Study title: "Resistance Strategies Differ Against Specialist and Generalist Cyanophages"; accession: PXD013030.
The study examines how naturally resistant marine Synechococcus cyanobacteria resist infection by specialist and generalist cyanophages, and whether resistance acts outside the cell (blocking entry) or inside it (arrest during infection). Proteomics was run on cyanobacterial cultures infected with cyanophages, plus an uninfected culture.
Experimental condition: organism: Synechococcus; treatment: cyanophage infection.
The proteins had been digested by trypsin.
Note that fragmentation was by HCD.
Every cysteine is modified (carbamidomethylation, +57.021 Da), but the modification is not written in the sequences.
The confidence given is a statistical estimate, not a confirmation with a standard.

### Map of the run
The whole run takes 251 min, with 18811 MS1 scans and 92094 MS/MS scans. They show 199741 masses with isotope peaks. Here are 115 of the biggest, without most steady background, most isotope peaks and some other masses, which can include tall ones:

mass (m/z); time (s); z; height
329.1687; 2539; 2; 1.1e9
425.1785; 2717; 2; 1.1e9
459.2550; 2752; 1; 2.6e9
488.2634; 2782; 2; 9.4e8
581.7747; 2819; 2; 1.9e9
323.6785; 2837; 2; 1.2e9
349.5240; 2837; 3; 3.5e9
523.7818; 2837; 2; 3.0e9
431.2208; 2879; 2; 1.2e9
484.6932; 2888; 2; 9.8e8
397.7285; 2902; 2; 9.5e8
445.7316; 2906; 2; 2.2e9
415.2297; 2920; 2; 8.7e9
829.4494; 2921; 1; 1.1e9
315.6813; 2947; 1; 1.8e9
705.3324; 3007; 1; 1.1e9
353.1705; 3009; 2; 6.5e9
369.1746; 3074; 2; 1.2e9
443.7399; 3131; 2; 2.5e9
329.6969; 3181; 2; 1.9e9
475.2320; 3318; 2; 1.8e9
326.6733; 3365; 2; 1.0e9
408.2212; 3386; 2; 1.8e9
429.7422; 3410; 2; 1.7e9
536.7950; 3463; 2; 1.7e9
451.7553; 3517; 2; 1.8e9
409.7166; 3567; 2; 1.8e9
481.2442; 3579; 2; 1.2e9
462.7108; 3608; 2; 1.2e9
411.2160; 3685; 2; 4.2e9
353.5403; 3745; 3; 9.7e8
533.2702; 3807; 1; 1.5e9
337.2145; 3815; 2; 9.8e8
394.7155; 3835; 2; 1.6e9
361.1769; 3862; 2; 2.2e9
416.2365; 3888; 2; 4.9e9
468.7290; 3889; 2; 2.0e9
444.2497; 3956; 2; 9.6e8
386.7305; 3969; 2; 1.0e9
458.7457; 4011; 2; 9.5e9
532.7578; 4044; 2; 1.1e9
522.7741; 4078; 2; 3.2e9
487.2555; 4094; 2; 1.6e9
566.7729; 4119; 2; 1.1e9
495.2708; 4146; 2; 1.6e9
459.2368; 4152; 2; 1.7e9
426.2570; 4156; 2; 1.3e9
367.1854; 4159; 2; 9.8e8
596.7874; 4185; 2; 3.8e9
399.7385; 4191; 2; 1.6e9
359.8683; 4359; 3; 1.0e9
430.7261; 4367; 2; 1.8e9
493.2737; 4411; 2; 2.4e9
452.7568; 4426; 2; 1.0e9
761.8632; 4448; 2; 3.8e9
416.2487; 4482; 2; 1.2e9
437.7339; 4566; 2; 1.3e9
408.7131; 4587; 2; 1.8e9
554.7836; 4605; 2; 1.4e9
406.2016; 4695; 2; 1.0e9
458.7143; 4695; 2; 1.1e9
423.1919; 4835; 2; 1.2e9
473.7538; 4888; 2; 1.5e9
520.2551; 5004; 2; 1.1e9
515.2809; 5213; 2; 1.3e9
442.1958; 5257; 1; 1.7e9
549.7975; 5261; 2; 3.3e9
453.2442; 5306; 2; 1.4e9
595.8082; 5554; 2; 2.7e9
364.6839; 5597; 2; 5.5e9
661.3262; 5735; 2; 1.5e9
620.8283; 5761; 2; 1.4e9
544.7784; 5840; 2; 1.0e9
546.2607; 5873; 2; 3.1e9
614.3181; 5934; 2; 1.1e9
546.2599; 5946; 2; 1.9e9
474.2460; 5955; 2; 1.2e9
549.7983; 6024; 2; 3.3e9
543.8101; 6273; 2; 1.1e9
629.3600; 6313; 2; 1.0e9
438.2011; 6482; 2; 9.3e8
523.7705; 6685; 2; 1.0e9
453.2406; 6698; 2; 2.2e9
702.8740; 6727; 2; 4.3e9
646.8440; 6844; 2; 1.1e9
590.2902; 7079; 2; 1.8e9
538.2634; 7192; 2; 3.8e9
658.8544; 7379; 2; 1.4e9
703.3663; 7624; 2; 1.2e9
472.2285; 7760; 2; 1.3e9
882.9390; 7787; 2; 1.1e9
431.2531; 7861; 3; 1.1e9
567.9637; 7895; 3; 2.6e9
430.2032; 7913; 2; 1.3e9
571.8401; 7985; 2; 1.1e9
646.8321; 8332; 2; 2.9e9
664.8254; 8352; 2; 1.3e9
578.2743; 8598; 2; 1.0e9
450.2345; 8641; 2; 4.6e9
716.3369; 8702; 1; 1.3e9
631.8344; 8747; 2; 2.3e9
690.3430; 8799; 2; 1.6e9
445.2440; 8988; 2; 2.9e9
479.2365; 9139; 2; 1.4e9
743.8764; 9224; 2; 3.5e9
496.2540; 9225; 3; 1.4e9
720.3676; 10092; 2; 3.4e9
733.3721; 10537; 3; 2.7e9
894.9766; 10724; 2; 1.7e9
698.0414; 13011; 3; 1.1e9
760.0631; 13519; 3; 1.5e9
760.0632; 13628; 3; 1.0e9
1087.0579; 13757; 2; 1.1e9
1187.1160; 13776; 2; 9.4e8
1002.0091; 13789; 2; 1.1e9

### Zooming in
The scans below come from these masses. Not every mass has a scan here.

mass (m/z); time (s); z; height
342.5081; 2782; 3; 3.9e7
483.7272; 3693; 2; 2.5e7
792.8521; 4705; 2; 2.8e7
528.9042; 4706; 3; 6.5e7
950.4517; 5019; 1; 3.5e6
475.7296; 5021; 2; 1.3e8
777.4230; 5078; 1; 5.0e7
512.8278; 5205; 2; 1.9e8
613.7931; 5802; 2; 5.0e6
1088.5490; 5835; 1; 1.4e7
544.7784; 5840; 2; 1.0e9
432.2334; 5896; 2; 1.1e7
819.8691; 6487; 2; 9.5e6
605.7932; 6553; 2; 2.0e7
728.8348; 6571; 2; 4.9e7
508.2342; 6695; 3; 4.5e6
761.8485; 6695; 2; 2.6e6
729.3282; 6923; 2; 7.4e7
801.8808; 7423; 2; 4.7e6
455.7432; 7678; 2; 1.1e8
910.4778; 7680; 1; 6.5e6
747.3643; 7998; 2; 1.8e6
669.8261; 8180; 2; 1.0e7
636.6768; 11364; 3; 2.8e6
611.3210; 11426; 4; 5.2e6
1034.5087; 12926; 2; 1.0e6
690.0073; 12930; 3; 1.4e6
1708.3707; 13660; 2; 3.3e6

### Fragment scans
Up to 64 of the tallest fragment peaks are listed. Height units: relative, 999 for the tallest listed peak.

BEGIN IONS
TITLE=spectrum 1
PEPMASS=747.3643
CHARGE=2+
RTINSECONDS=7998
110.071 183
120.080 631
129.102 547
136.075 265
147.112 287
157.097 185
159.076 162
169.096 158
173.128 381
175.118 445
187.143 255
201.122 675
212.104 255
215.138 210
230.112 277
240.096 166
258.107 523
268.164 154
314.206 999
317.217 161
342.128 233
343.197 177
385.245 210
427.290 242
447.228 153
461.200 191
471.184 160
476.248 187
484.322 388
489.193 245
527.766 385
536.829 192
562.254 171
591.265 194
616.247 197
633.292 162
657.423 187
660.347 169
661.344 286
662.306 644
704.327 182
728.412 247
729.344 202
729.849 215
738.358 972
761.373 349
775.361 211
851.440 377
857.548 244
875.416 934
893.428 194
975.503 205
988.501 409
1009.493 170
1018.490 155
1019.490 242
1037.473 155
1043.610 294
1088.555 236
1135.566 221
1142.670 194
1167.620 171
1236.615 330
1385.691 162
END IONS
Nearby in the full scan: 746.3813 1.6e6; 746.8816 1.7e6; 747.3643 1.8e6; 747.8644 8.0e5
Likeliest peptide: QETFLNVADNSGAK, 0.99
Matched peaks:
imm(F) 120.080
y1-H2O 129.102
y1 147.112
y2-NH3 201.122
a2 230.112
b2-H2O 240.096
b2 258.107
b3-NH3 342.128
y5 476.248
b4-NH3 489.193
y6 591.265
y7 662.306
p-H2O++ 738.358
y8 761.373
y9 875.416
y10 988.501
y11 1135.566
y12 1236.615

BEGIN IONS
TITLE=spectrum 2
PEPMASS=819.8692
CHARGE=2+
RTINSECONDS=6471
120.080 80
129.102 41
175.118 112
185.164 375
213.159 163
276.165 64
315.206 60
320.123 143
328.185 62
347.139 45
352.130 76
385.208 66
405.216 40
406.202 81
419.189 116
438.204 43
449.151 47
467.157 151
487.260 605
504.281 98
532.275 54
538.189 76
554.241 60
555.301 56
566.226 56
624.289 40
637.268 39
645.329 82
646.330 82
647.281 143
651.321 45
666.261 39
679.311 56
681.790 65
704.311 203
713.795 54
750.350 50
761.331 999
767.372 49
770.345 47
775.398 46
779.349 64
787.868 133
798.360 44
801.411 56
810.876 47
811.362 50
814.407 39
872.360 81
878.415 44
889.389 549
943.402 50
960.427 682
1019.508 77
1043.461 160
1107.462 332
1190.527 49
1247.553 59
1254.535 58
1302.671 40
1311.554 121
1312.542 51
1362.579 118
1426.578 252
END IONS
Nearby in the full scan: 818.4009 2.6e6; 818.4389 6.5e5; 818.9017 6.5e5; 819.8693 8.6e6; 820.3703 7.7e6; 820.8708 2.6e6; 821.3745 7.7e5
Likeliest peptide: VIDGFM(+15.99)AQGGCPNSR(+14.02), 0.60
Matched peaks:
imm(F) 120.080
a2 185.164
b2 213.159
y2 276.165
internal DGF 320.123
b3 328.185
internal M(+15.99)AQ 347.139
internal GFM(+15.99) 352.130
b4 385.208
internal DGFM(+15.99) 467.157
y4 487.260
a5 504.281
b5 532.275
y10++ 554.241
y5 647.281
b6 679.311
y13-CH4SO++ 681.790
y6 704.311
y13++ 713.795
b7 750.350
y7 761.331
y14++ 770.345
p-CH4SO++ 787.868
p-NH3++ 811.362
b8-CH4SO 814.407
y8-NH3 872.360
b8 878.415
y8 889.389
y9-NH3 943.402
y9 960.427
y10-CH4SO 1043.461
y10 1107.462
y11-CH4SO 1190.527
y12-CH4SO 1247.553
y11 1254.535
y12 1311.554
y13-CH4SO 1362.579
y13 1426.578

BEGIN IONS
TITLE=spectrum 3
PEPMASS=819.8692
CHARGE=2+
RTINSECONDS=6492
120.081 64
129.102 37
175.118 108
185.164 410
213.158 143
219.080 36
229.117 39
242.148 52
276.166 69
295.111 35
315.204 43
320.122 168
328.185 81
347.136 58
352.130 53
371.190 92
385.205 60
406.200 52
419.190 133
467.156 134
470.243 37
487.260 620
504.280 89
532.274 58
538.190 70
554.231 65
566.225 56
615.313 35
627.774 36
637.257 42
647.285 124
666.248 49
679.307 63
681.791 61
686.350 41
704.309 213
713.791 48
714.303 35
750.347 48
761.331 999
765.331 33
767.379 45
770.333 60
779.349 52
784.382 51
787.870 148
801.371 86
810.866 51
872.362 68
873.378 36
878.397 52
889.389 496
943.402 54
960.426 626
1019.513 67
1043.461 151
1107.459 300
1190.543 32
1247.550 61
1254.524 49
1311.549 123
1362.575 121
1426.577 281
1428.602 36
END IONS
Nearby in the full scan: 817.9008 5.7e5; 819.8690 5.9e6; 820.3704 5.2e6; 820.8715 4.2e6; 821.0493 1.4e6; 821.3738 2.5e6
Likeliest peptide: VIDGFM(+15.99)AQGGCPNSR(+14.02), 0.60
Matched peaks:
imm(F) 120.081
a2 185.164
b2 213.158
internal M(+15.99)A 219.080
internal ID 229.117
y2 276.166
internal FM(+15.99) 295.111
internal DGF 320.122
b3 328.185
internal M(+15.99)AQ 347.136
internal GFM(+15.99) 352.130
b4 385.205
internal DGFM(+15.99) 467.156
y4 487.260
a5 504.280
b5 532.274
y10++ 554.231
b6-CH4SO 615.313
y5 647.285
b6 679.307
y13-CH4SO++ 681.791
b7-CH4SO 686.350
y6 704.309
y13++ 713.791
b7 750.347
y7 761.331
y14++ 770.333
p-CH4SO++ 787.870
p-H2O++ 810.866
y8-NH3 872.362
b8 878.397
y8 889.389
y9-NH3 943.402
y9 960.426
y10-CH4SO 1043.461
y10 1107.459
y12-CH4SO 1247.550
y11 1254.524
y12 1311.549
y13-CH4SO 1362.575
y13 1426.577

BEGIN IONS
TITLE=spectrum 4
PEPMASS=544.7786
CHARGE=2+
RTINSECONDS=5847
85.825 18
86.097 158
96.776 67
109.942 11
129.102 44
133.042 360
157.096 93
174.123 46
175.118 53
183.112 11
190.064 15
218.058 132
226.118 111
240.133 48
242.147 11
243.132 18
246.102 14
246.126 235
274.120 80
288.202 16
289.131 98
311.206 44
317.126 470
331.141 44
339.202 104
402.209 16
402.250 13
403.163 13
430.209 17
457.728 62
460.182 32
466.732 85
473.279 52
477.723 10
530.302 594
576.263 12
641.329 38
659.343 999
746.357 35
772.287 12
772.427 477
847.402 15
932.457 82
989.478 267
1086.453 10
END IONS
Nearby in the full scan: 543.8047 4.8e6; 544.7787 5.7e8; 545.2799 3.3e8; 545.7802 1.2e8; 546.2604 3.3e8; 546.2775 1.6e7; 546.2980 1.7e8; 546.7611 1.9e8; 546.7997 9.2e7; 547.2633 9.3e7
Likeliest peptide: VGCIEGANLR, 0.99
Matched peaks:
imm(L/I) 86.097
a2 129.102
imm(C(cam)) 133.042
b2 157.096
y1 175.118
internal GC-CO 190.064
internal GC 218.058
internal IE 243.132
internal CI-CO 246.126
internal CI 274.120
y2 288.202
a3 289.131
b3 317.126
internal GCI 331.141
internal CIE 403.163
b4 430.209
y8-H2O++ 457.728
internal GCIE 460.182
y8++ 466.732
y4 473.279
y5 530.302
y6-H2O 641.329
y6 659.343
y7 772.427
y8 932.457
y9 989.478

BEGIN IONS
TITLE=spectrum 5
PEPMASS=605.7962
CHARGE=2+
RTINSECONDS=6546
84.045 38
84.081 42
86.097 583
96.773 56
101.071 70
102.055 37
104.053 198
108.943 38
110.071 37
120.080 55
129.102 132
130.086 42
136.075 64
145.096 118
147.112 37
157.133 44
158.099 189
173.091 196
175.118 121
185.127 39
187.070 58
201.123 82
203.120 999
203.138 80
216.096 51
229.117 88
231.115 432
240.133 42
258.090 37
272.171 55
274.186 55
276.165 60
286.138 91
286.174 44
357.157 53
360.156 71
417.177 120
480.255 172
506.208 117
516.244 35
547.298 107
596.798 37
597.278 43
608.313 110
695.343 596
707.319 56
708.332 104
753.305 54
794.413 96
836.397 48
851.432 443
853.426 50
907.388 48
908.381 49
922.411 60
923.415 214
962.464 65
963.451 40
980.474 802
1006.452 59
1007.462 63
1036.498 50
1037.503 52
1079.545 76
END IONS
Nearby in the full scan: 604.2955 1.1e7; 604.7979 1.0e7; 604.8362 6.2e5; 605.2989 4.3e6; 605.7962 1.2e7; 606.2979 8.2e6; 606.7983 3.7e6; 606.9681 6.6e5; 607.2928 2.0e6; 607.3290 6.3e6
Likeliest peptide: MVEGVSQGFTR, 0.99
Matched peaks:
imm(E-H2O) 84.045
imm(Q) 101.071
imm(E) 102.055
imm(M) 104.053
imm(F) 120.080
y1 175.118
internal EG 187.070
internal VE-CO 201.123
a2 203.120
internal SQ 216.096
internal VE 229.117
b2 231.115
y2 276.165
internal VEG 286.138
b3 360.156
b4 417.177
y4 480.255
b5 516.244
p-H2O++ 596.798
p-NH3++ 597.278
y5 608.313
y6 695.343
y7 794.413
y8 851.432
y9-H2O 962.464
y9-NH3 963.451
y9 980.474
y10 1079.545

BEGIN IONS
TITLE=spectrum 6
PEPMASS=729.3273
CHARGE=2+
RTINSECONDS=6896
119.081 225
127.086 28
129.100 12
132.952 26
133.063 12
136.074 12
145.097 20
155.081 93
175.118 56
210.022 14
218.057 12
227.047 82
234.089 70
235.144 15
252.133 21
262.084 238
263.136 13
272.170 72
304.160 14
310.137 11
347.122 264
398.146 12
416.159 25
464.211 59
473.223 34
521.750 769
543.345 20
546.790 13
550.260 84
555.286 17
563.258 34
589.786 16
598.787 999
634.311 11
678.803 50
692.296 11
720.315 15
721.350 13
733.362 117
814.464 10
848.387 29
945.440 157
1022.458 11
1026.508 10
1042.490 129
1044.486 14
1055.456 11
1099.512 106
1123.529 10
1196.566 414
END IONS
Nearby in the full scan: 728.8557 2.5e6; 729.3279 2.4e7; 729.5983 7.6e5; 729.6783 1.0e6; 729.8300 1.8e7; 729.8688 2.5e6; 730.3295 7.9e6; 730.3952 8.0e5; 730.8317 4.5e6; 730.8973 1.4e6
Likeliest peptide: TCPGPPN(+0.98)GICVER, 0.99
Matched peaks:
internal PG-CO 127.086
internal PG 155.081
y1 175.118
a2 234.089
internal PGP 252.133
b2 262.084
y2 304.160
internal PPN(+0.98) 310.137
b4-H2O 398.146
b4 416.159
internal PGPPN(+0.98) 464.211
y8++ 473.223
y9++ 521.750
y10++ 550.260
y4 563.258
y11-H2O++ 589.786
y11++ 598.787
y12++ 678.803
p-H2O++ 720.315
y6 733.362
y7 848.387
y8 945.440
y9 1042.490
y10 1099.512
y11 1196.566

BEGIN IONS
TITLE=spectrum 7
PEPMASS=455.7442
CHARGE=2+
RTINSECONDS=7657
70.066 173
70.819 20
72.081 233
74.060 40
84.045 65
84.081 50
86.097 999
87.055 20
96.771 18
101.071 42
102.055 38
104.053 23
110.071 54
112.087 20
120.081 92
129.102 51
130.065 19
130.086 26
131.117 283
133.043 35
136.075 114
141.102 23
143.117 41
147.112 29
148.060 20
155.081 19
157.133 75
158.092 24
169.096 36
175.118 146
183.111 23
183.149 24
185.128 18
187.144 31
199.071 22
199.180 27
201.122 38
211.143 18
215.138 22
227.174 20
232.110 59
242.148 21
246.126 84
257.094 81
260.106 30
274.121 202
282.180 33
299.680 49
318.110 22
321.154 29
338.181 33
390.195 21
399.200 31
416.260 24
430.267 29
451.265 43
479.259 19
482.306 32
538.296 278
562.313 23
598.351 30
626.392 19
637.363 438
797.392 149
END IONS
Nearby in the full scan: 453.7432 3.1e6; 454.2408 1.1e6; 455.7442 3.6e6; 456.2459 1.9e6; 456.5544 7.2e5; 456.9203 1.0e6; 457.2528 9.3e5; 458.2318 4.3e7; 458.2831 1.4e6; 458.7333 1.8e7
Likeliest peptide: LCVSLYR, 0.99
Matched peaks:
imm(V) 72.081
imm(L/I) 86.097
imm(R-NH3) 112.087
imm(C(cam)) 133.043
imm(Y) 136.075
y1-NH3 158.092
y1 175.118
internal SL-H2O 183.111
internal SL 201.122
internal CV-CO 232.110
a2 246.126
internal CV 260.106
b2 274.121
y2-NH3 321.154
y2 338.181
y6-H2O++ 390.195
y6++ 399.200
y3 451.265
y4 538.296
y5 637.363
y6 797.392

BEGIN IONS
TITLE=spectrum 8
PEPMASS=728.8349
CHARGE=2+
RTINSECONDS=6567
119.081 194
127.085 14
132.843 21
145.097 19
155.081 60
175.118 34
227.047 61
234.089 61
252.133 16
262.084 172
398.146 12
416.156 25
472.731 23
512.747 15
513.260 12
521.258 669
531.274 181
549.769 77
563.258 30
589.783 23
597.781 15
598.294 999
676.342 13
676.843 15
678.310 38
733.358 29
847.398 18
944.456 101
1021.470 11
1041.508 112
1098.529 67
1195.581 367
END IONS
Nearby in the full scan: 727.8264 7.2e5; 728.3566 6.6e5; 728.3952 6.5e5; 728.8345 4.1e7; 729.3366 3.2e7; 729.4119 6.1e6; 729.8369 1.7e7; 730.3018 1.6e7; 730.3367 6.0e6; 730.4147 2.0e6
Against scan 6, this peptide measures about 0.98 Da lighter. Shared peaks include that scan's b2, b4, y1, y4 and y6. Shifted by that mass, divided by the ion's charge: scan 6's y7 to 847.398, y8 to 944.456, y8++ to 472.731, y9 to 1041.508, y9++ to 521.258.
Likeliest peptide: TCPGPPNGICVER, 0.99
Matched peaks:
internal PG-CO 127.085
internal PG 155.081
y1 175.118
a2 234.089
internal PGP 252.133
b2 262.084
b4-H2O 398.146
b4 416.156
y8++ 472.731
y9-NH3++ 512.747
y9++ 521.258
y10++ 549.769
y4 563.258
y11-NH3++ 589.783
y11++ 598.294
y5 676.342
y12++ 678.310
y6 733.358
y7 847.398
y8 944.456
y9 1041.508
y10 1098.529
y11 1195.581

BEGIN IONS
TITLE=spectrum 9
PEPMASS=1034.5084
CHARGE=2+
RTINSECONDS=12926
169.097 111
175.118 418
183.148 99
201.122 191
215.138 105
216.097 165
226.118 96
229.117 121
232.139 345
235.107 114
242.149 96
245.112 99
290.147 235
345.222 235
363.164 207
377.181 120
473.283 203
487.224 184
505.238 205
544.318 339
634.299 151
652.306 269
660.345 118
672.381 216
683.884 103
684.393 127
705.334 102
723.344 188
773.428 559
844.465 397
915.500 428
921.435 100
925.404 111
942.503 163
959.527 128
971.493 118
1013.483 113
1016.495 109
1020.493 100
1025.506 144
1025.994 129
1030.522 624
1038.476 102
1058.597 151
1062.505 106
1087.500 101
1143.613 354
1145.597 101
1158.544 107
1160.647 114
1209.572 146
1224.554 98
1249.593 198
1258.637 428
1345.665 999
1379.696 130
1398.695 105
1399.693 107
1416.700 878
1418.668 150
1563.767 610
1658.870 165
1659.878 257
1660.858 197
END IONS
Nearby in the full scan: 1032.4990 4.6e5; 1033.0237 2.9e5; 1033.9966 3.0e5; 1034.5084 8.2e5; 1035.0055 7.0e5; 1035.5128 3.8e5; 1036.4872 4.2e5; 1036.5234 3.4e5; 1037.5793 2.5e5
Likeliest peptide: AAFSQFASDLDAATQAQLGR, 0.99
Matched peaks:
y1 175.118
internal DL-CO 201.122
internal SQ 216.097
internal DL 229.117
y2 232.139
internal FS 235.107
internal QL 242.149
b3 290.147
y3 345.222
internal FSQ 363.164
b4 377.181
y4 473.283
b5-H2O 487.224
b5 505.238
y5 544.318
b6-H2O 634.299
b6 652.306
y6 672.381
b7-H2O 705.334
b7 723.344
y7 773.428
y8 844.465
y9 915.500
b9 925.404
y10-NH3 1013.483
p-H2O++ 1025.506
p-NH3++ 1025.994
y10 1030.522
b10 1038.476
y11 1143.613
b12 1224.554
y12 1258.637
y13 1345.665
y14-H2O 1398.695
y14-NH3 1399.693
y14 1416.700
y15 1563.767

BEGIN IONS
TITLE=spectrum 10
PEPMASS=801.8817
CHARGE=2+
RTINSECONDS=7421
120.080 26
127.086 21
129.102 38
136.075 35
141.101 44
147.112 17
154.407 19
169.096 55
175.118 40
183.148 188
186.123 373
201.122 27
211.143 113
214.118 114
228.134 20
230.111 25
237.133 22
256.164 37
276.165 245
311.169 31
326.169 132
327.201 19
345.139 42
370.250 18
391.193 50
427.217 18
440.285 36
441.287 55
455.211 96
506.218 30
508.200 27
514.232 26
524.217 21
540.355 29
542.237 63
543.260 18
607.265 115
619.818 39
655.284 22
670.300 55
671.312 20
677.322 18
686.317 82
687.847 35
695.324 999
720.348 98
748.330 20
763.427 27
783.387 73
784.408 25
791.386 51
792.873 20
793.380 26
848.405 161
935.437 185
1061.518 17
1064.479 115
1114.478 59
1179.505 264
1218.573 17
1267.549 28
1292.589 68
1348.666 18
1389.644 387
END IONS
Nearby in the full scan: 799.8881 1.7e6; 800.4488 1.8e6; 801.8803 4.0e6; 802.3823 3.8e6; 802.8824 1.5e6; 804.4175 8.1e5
Likeliest peptide: NVPLDDTGAITDDTR, 0.99
Matched peaks:
y1 175.118
internal PL-CO 183.148
a2 186.123
internal PL 211.143
b2 214.118
internal TGA 230.111
y2 276.165
b3 311.169
internal PLD 326.169
internal DTGA 345.139
y3 391.193
y4 506.218
y5 607.265
y13-H2O++ 686.317
y13++ 695.324
y6 720.348
y7 791.386
p-H2O++ 792.873
p-H2O++ 13C 793.380
y8 848.405
y10 1064.479
y11 1179.505
y12 1292.589
y13 1389.644

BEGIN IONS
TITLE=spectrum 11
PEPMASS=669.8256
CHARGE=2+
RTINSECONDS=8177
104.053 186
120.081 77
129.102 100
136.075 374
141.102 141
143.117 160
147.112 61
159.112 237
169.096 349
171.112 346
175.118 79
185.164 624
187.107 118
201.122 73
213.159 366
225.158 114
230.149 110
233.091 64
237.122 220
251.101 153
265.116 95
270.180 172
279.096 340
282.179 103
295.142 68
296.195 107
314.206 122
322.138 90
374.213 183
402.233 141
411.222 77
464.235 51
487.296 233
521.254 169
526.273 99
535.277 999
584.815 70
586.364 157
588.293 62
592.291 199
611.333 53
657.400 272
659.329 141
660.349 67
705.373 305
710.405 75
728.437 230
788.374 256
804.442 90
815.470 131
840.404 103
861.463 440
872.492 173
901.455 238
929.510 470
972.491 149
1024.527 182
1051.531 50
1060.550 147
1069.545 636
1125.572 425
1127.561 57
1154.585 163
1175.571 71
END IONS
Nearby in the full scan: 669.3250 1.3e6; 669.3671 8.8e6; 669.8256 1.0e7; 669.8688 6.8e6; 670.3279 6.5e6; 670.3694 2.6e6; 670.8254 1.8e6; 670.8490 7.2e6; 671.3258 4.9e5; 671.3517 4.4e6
Likeliest peptide: YDMGGSAAVLGAAR, 0.99
Matched peaks:
imm(M) 104.053
imm(Y) 136.075
y1 175.118
a2 251.101
internal VLG 270.180
b2 279.096
y4 374.213
y5 487.296
y6 586.364
y13++ 588.293
y7 657.400
y8 728.437
y9 815.470
y10 872.492
y11 929.510
y12 1060.550
y13 1175.571

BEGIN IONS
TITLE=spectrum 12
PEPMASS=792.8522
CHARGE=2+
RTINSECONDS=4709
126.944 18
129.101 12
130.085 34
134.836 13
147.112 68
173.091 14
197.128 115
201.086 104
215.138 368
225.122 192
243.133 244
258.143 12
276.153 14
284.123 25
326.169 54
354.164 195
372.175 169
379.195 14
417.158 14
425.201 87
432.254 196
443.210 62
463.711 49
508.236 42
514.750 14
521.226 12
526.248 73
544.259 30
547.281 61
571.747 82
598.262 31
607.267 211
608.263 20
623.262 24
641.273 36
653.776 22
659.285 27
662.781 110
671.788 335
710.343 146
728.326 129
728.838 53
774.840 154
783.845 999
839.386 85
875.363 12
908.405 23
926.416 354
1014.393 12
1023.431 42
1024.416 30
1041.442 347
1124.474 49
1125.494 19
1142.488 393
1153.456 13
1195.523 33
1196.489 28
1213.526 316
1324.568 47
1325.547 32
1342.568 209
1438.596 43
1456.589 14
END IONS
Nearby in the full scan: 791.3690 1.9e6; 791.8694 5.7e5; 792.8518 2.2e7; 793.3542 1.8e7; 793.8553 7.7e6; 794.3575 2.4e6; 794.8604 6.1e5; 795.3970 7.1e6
Likeliest peptide: unknown

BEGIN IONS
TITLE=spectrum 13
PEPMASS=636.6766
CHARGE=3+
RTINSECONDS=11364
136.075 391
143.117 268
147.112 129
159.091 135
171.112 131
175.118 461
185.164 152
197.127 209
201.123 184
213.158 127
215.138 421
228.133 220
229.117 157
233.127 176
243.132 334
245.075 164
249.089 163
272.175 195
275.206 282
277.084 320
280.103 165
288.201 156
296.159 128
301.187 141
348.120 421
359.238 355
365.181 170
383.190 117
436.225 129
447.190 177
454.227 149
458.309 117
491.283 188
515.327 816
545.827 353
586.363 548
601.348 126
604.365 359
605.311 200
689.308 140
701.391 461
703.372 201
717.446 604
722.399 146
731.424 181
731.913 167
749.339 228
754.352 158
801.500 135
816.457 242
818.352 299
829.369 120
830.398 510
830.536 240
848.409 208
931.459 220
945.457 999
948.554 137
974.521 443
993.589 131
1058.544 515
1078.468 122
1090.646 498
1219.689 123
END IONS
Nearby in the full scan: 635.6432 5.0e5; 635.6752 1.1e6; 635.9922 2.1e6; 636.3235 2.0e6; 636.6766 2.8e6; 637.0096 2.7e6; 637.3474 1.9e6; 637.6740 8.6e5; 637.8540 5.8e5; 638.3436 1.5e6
Likeliest peptide: M(+15.99)EAVLEEPYILLTDKK, 0.90
Matched peaks:
imm(Y) 136.075
y1 147.112
a2 249.089
y2 275.206
b2 277.084
b3 348.120
b4-CH4SO 383.190
b4 447.190
y4 491.283
y9++ 545.827
y10-H2O++ 601.348
y5 604.365
b6 689.308
y6 717.446
y12-H2O++ 722.399
y14++ 816.457
b7 818.352
y7 830.536
y8 993.589
b9 1078.468
y9 1090.646
y10 1219.689

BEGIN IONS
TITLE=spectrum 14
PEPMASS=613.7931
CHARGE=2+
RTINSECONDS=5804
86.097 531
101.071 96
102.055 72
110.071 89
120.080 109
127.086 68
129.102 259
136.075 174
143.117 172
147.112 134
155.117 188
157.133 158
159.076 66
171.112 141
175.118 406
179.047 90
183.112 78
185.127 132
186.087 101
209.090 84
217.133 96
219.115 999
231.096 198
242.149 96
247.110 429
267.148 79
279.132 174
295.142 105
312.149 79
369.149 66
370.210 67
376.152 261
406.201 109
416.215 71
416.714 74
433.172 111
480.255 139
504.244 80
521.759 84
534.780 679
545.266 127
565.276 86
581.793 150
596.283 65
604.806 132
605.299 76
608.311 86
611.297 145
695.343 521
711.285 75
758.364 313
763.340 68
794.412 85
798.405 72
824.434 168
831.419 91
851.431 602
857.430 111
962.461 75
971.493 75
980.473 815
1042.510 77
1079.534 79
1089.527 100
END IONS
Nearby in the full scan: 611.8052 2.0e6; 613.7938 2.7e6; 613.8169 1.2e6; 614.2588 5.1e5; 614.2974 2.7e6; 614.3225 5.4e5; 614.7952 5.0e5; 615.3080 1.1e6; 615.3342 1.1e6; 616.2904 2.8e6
Relative to scan 5, the neutral mass is about 15.99 Da heavier. The peaks in common include scan 5's y1, y4, y5, y6, y7, y8, y9 and y10. Shifted by that mass: scan 5's b2 to 247.110, b3 to 376.152, b4 to 433.172.
Likeliest peptide: M(+15.99)VEGVSQGFTR, 0.99
Matched peaks:
imm(Q) 101.071
imm(E) 102.055
imm(F) 120.080
y1 175.118
b2-CH4SO 183.112
internal QG 186.087
a2 219.115
b2 247.110
b3 376.152
b4 433.172
y4 480.255
p-CH4SO++ 581.793
y5 608.311
y6 695.343
y7 794.412
y8 851.431
y9-H2O 962.461
y9 980.473
y10 1079.534

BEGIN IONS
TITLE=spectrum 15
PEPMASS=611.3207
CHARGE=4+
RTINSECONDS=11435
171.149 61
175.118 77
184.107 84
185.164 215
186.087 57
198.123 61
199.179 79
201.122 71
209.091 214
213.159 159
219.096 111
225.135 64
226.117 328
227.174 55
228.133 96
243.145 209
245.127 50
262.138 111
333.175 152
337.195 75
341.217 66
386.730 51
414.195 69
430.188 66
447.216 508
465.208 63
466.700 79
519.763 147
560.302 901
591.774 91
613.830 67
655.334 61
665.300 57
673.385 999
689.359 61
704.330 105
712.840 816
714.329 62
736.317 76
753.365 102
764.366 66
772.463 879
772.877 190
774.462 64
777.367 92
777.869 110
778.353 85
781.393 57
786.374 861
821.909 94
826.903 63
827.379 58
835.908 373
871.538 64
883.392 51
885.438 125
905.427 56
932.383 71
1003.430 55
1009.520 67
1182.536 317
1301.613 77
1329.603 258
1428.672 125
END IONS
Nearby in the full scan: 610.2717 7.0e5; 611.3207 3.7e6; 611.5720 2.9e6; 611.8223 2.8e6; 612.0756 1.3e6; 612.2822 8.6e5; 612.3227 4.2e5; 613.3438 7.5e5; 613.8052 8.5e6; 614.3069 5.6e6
Likeliest peptide: no reliable match

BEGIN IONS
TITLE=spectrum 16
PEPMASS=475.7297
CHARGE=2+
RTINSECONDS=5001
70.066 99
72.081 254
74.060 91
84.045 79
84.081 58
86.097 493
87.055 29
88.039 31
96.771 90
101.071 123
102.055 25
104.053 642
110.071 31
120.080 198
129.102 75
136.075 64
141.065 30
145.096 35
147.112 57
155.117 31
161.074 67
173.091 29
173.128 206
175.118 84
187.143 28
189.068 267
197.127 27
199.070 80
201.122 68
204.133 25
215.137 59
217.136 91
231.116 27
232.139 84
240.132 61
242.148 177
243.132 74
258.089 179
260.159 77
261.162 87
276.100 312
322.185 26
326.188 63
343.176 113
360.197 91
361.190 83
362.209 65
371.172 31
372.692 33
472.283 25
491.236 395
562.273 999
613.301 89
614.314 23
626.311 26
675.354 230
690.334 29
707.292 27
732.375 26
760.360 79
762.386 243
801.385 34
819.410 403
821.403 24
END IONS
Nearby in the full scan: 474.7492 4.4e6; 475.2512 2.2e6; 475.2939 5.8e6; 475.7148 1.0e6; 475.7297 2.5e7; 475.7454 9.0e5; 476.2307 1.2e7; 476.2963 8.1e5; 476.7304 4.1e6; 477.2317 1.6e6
Likeliest peptide: MGSIAMQGR, 0.99
Matched peaks:
imm(Q-NH3) 84.045
imm(L/I) 86.097
imm(Q) 101.071
imm(M) 104.053
a2 161.074
internal SI-CO 173.128
y1 175.118
b2 189.068
internal SI 201.122
y2 232.139
b3-H2O 258.089
b3 276.100
y3 360.197
b4-H2O 371.172
y7-H2O++ 372.692
y4 491.236
y5 562.273
y6 675.354
y7 762.386
y8 819.410

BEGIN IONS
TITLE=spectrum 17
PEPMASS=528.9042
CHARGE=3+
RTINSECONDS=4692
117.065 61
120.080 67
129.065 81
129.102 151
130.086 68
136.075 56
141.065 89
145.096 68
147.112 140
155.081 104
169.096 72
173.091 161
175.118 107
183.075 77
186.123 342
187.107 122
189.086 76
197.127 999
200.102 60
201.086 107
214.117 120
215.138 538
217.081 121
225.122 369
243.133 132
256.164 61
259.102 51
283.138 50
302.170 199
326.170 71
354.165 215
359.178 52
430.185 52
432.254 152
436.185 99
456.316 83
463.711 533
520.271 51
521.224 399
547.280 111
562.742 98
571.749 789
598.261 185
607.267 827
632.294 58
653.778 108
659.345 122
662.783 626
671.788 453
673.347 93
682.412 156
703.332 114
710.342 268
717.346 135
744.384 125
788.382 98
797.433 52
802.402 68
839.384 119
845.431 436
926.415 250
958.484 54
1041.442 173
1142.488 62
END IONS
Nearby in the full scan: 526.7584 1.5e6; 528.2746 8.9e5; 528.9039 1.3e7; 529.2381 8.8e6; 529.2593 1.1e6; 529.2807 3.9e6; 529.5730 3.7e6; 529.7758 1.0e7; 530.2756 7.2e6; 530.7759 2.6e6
Likeliest peptide: unidentified

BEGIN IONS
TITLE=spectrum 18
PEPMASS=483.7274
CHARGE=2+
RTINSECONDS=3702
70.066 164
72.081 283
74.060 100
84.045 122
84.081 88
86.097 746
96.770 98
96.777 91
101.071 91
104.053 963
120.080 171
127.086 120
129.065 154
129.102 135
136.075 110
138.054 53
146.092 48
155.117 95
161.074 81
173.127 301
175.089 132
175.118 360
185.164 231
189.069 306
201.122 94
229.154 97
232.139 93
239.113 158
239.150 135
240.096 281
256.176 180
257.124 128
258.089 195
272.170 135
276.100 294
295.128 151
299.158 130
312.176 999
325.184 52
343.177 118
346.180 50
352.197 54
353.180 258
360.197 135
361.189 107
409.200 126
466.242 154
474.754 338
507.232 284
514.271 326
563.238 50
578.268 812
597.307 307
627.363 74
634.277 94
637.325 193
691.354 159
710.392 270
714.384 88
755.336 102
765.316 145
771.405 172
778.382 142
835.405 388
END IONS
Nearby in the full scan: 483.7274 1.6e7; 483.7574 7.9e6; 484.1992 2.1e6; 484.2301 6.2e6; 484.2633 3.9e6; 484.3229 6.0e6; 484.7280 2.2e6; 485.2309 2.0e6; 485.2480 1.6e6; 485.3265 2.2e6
Relative to scan 16, the neutral mass is about 16.00 Da heavier. Shared peaks include scan 16's b2, b3, y1, y2 and y3. Moved by the same mass: scan 16's y4 to 507.232, y5 to 578.268, y6 to 691.354, y7 to 778.382, y8 to 835.405.
Likeliest peptide: MGSIAM(+15.99)QGR, 0.99
Matched peaks:
imm(Q-NH3) 84.045
imm(L/I) 86.097
imm(Q) 101.071
imm(M) 104.053
a2 161.074
internal SI-CO 173.127
y1 175.118
b2 189.069
internal SI 201.122
y2 232.139
b3-H2O 258.089
b3 276.100
y6++ 346.180
y3 360.197
y8-H2O++ 409.200
y4 507.232
y5-CH4SO 514.271
y5 578.268
y6 691.354
y7-CH4SO 714.384
y8-CH4SO 771.405
y7 778.382
y8 835.405

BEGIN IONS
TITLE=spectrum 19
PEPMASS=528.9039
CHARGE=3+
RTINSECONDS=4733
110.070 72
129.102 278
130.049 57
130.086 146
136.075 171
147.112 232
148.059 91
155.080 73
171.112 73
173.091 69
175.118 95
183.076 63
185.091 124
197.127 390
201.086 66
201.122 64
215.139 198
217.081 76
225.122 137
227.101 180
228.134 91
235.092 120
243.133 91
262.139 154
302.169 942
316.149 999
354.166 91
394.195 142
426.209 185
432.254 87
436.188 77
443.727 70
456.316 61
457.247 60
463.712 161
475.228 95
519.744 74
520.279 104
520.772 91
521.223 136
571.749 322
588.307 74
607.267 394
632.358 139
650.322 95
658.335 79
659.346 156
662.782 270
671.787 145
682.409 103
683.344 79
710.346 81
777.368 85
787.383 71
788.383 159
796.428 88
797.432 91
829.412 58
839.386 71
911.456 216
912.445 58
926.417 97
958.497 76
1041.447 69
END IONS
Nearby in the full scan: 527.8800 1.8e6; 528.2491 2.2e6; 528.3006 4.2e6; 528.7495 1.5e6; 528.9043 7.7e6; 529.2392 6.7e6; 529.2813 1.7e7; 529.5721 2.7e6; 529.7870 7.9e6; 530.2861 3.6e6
Likeliest peptide: unknown

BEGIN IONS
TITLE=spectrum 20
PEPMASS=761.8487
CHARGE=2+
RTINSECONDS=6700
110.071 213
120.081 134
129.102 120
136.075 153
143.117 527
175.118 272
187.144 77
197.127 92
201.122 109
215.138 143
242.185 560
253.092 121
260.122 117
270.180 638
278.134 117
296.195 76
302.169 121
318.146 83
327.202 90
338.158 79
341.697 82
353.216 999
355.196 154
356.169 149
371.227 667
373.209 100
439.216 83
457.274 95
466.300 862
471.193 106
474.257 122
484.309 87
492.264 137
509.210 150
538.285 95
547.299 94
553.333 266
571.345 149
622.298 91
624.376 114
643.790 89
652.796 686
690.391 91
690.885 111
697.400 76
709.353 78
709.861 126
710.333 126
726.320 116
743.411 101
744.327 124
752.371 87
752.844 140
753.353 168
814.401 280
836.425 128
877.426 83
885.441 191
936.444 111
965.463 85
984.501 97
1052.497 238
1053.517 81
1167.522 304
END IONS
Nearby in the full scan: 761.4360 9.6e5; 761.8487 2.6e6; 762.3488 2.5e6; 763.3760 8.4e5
Likeliest peptide: AFHDSETLLSSCR, 0.99
Matched peaks:
imm(H) 110.071
imm(F) 120.081
y1 175.118
b3-H2O 338.158
b3 356.169
b4 471.193
y4 509.210
y5 622.298
y11-H2O++ 643.790
y11++ 652.796
y12++ 726.320
p-H2O++ 752.844
p-H2O++ 13C 753.353
y7 836.425
y8 965.463
y9 1052.497
y10 1167.522

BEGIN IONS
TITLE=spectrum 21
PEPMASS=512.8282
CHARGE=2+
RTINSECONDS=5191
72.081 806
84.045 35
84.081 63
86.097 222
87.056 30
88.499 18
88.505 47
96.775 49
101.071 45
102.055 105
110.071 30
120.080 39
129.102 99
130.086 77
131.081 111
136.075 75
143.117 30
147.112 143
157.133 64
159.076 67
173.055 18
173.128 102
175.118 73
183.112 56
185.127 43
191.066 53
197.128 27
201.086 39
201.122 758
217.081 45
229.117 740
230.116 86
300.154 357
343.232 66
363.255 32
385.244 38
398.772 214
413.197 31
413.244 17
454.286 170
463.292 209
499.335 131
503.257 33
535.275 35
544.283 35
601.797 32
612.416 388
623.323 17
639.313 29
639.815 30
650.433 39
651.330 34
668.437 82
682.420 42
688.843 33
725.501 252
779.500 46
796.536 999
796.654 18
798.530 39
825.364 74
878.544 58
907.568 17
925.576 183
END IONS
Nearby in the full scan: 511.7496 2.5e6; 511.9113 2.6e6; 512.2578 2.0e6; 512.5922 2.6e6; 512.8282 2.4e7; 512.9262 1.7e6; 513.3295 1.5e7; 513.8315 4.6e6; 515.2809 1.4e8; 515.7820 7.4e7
Likeliest peptide: no peptide assigned

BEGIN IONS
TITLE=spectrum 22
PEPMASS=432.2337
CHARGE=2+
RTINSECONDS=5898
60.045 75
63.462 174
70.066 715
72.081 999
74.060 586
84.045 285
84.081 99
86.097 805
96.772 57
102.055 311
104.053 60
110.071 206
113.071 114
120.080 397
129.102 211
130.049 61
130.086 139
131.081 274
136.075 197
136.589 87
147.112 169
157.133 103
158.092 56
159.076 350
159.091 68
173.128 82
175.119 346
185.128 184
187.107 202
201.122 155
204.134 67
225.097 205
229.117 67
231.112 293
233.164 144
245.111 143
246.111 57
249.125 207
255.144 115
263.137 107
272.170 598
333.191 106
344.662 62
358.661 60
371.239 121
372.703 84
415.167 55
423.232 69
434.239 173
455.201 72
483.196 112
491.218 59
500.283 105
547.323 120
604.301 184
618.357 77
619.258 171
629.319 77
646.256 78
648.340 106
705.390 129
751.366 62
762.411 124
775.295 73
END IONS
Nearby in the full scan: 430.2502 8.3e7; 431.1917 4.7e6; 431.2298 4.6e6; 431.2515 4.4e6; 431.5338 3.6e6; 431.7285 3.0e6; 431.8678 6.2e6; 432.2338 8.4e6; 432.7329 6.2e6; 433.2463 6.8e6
Likeliest peptide: TGSAITWK, 0.99
Matched peaks:
imm(S) 60.045
a1 74.060
imm(K-NH3) 84.081
imm(L/I) 86.097
y1-H2O 129.102
y1-NH3 130.086
a2 131.081
y1 147.112
b2 159.076
imm(W) 159.091
y2 333.191
y7-H2O++ 372.703
p-H2O++ 423.232
y3 434.239
y4 547.323
y5 618.357
y6 705.390
y7 762.411

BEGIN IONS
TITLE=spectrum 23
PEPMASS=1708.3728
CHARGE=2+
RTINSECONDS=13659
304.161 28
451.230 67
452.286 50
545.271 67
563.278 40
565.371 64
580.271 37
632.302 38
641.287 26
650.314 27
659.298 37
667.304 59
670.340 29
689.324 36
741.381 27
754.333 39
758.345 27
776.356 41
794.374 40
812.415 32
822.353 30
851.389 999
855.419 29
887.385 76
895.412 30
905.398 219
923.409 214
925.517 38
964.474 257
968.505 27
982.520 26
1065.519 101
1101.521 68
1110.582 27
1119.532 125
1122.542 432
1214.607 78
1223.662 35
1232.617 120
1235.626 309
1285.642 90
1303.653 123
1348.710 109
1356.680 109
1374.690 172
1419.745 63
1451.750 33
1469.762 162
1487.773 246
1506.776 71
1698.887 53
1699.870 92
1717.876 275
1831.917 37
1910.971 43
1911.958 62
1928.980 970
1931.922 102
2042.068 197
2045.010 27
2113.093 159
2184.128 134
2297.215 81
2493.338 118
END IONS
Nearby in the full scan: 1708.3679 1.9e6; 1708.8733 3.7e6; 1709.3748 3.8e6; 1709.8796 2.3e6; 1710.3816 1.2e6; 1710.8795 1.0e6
Likeliest peptide: not identified

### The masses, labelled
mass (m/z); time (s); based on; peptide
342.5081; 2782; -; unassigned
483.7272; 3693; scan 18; MGSIAM(+15.99)QGR
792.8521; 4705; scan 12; unassigned
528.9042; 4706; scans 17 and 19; unassigned
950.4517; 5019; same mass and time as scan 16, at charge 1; MGSIAMQGR
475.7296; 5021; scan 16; MGSIAMQGR
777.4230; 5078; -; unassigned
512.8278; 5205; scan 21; unassigned
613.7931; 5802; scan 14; M(+15.99)VEGVSQGFTR
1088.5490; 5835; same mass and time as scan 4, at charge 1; VGCIEGANLR
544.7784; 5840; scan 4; VGCIEGANLR
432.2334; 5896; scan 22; TGSAITWK
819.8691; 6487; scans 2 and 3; VIDGFM(+15.99)AQGGCPNSR(+14.02) (uncertain)
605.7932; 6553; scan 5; MVEGVSQGFTR
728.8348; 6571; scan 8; TCPGPPNGICVER
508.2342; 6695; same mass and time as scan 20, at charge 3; AFHDSETLLSSCR
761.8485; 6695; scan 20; AFHDSETLLSSCR
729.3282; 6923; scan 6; TCPGPPN(+0.98)GICVER
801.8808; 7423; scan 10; NVPLDDTGAITDDTR
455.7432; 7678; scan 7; LCVSLYR
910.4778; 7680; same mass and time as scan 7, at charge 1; LCVSLYR
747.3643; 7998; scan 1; QETFLNVADNSGAK
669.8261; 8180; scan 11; YDMGGSAAVLGAAR
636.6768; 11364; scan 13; M(+15.99)EAVLEEPYILLTDKK
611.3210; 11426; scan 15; unassigned
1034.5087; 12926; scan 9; AAFSQFASDLDAATQAQLGR
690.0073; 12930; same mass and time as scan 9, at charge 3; AAFSQFASDLDAATQAQLGR
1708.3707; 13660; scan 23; unassigned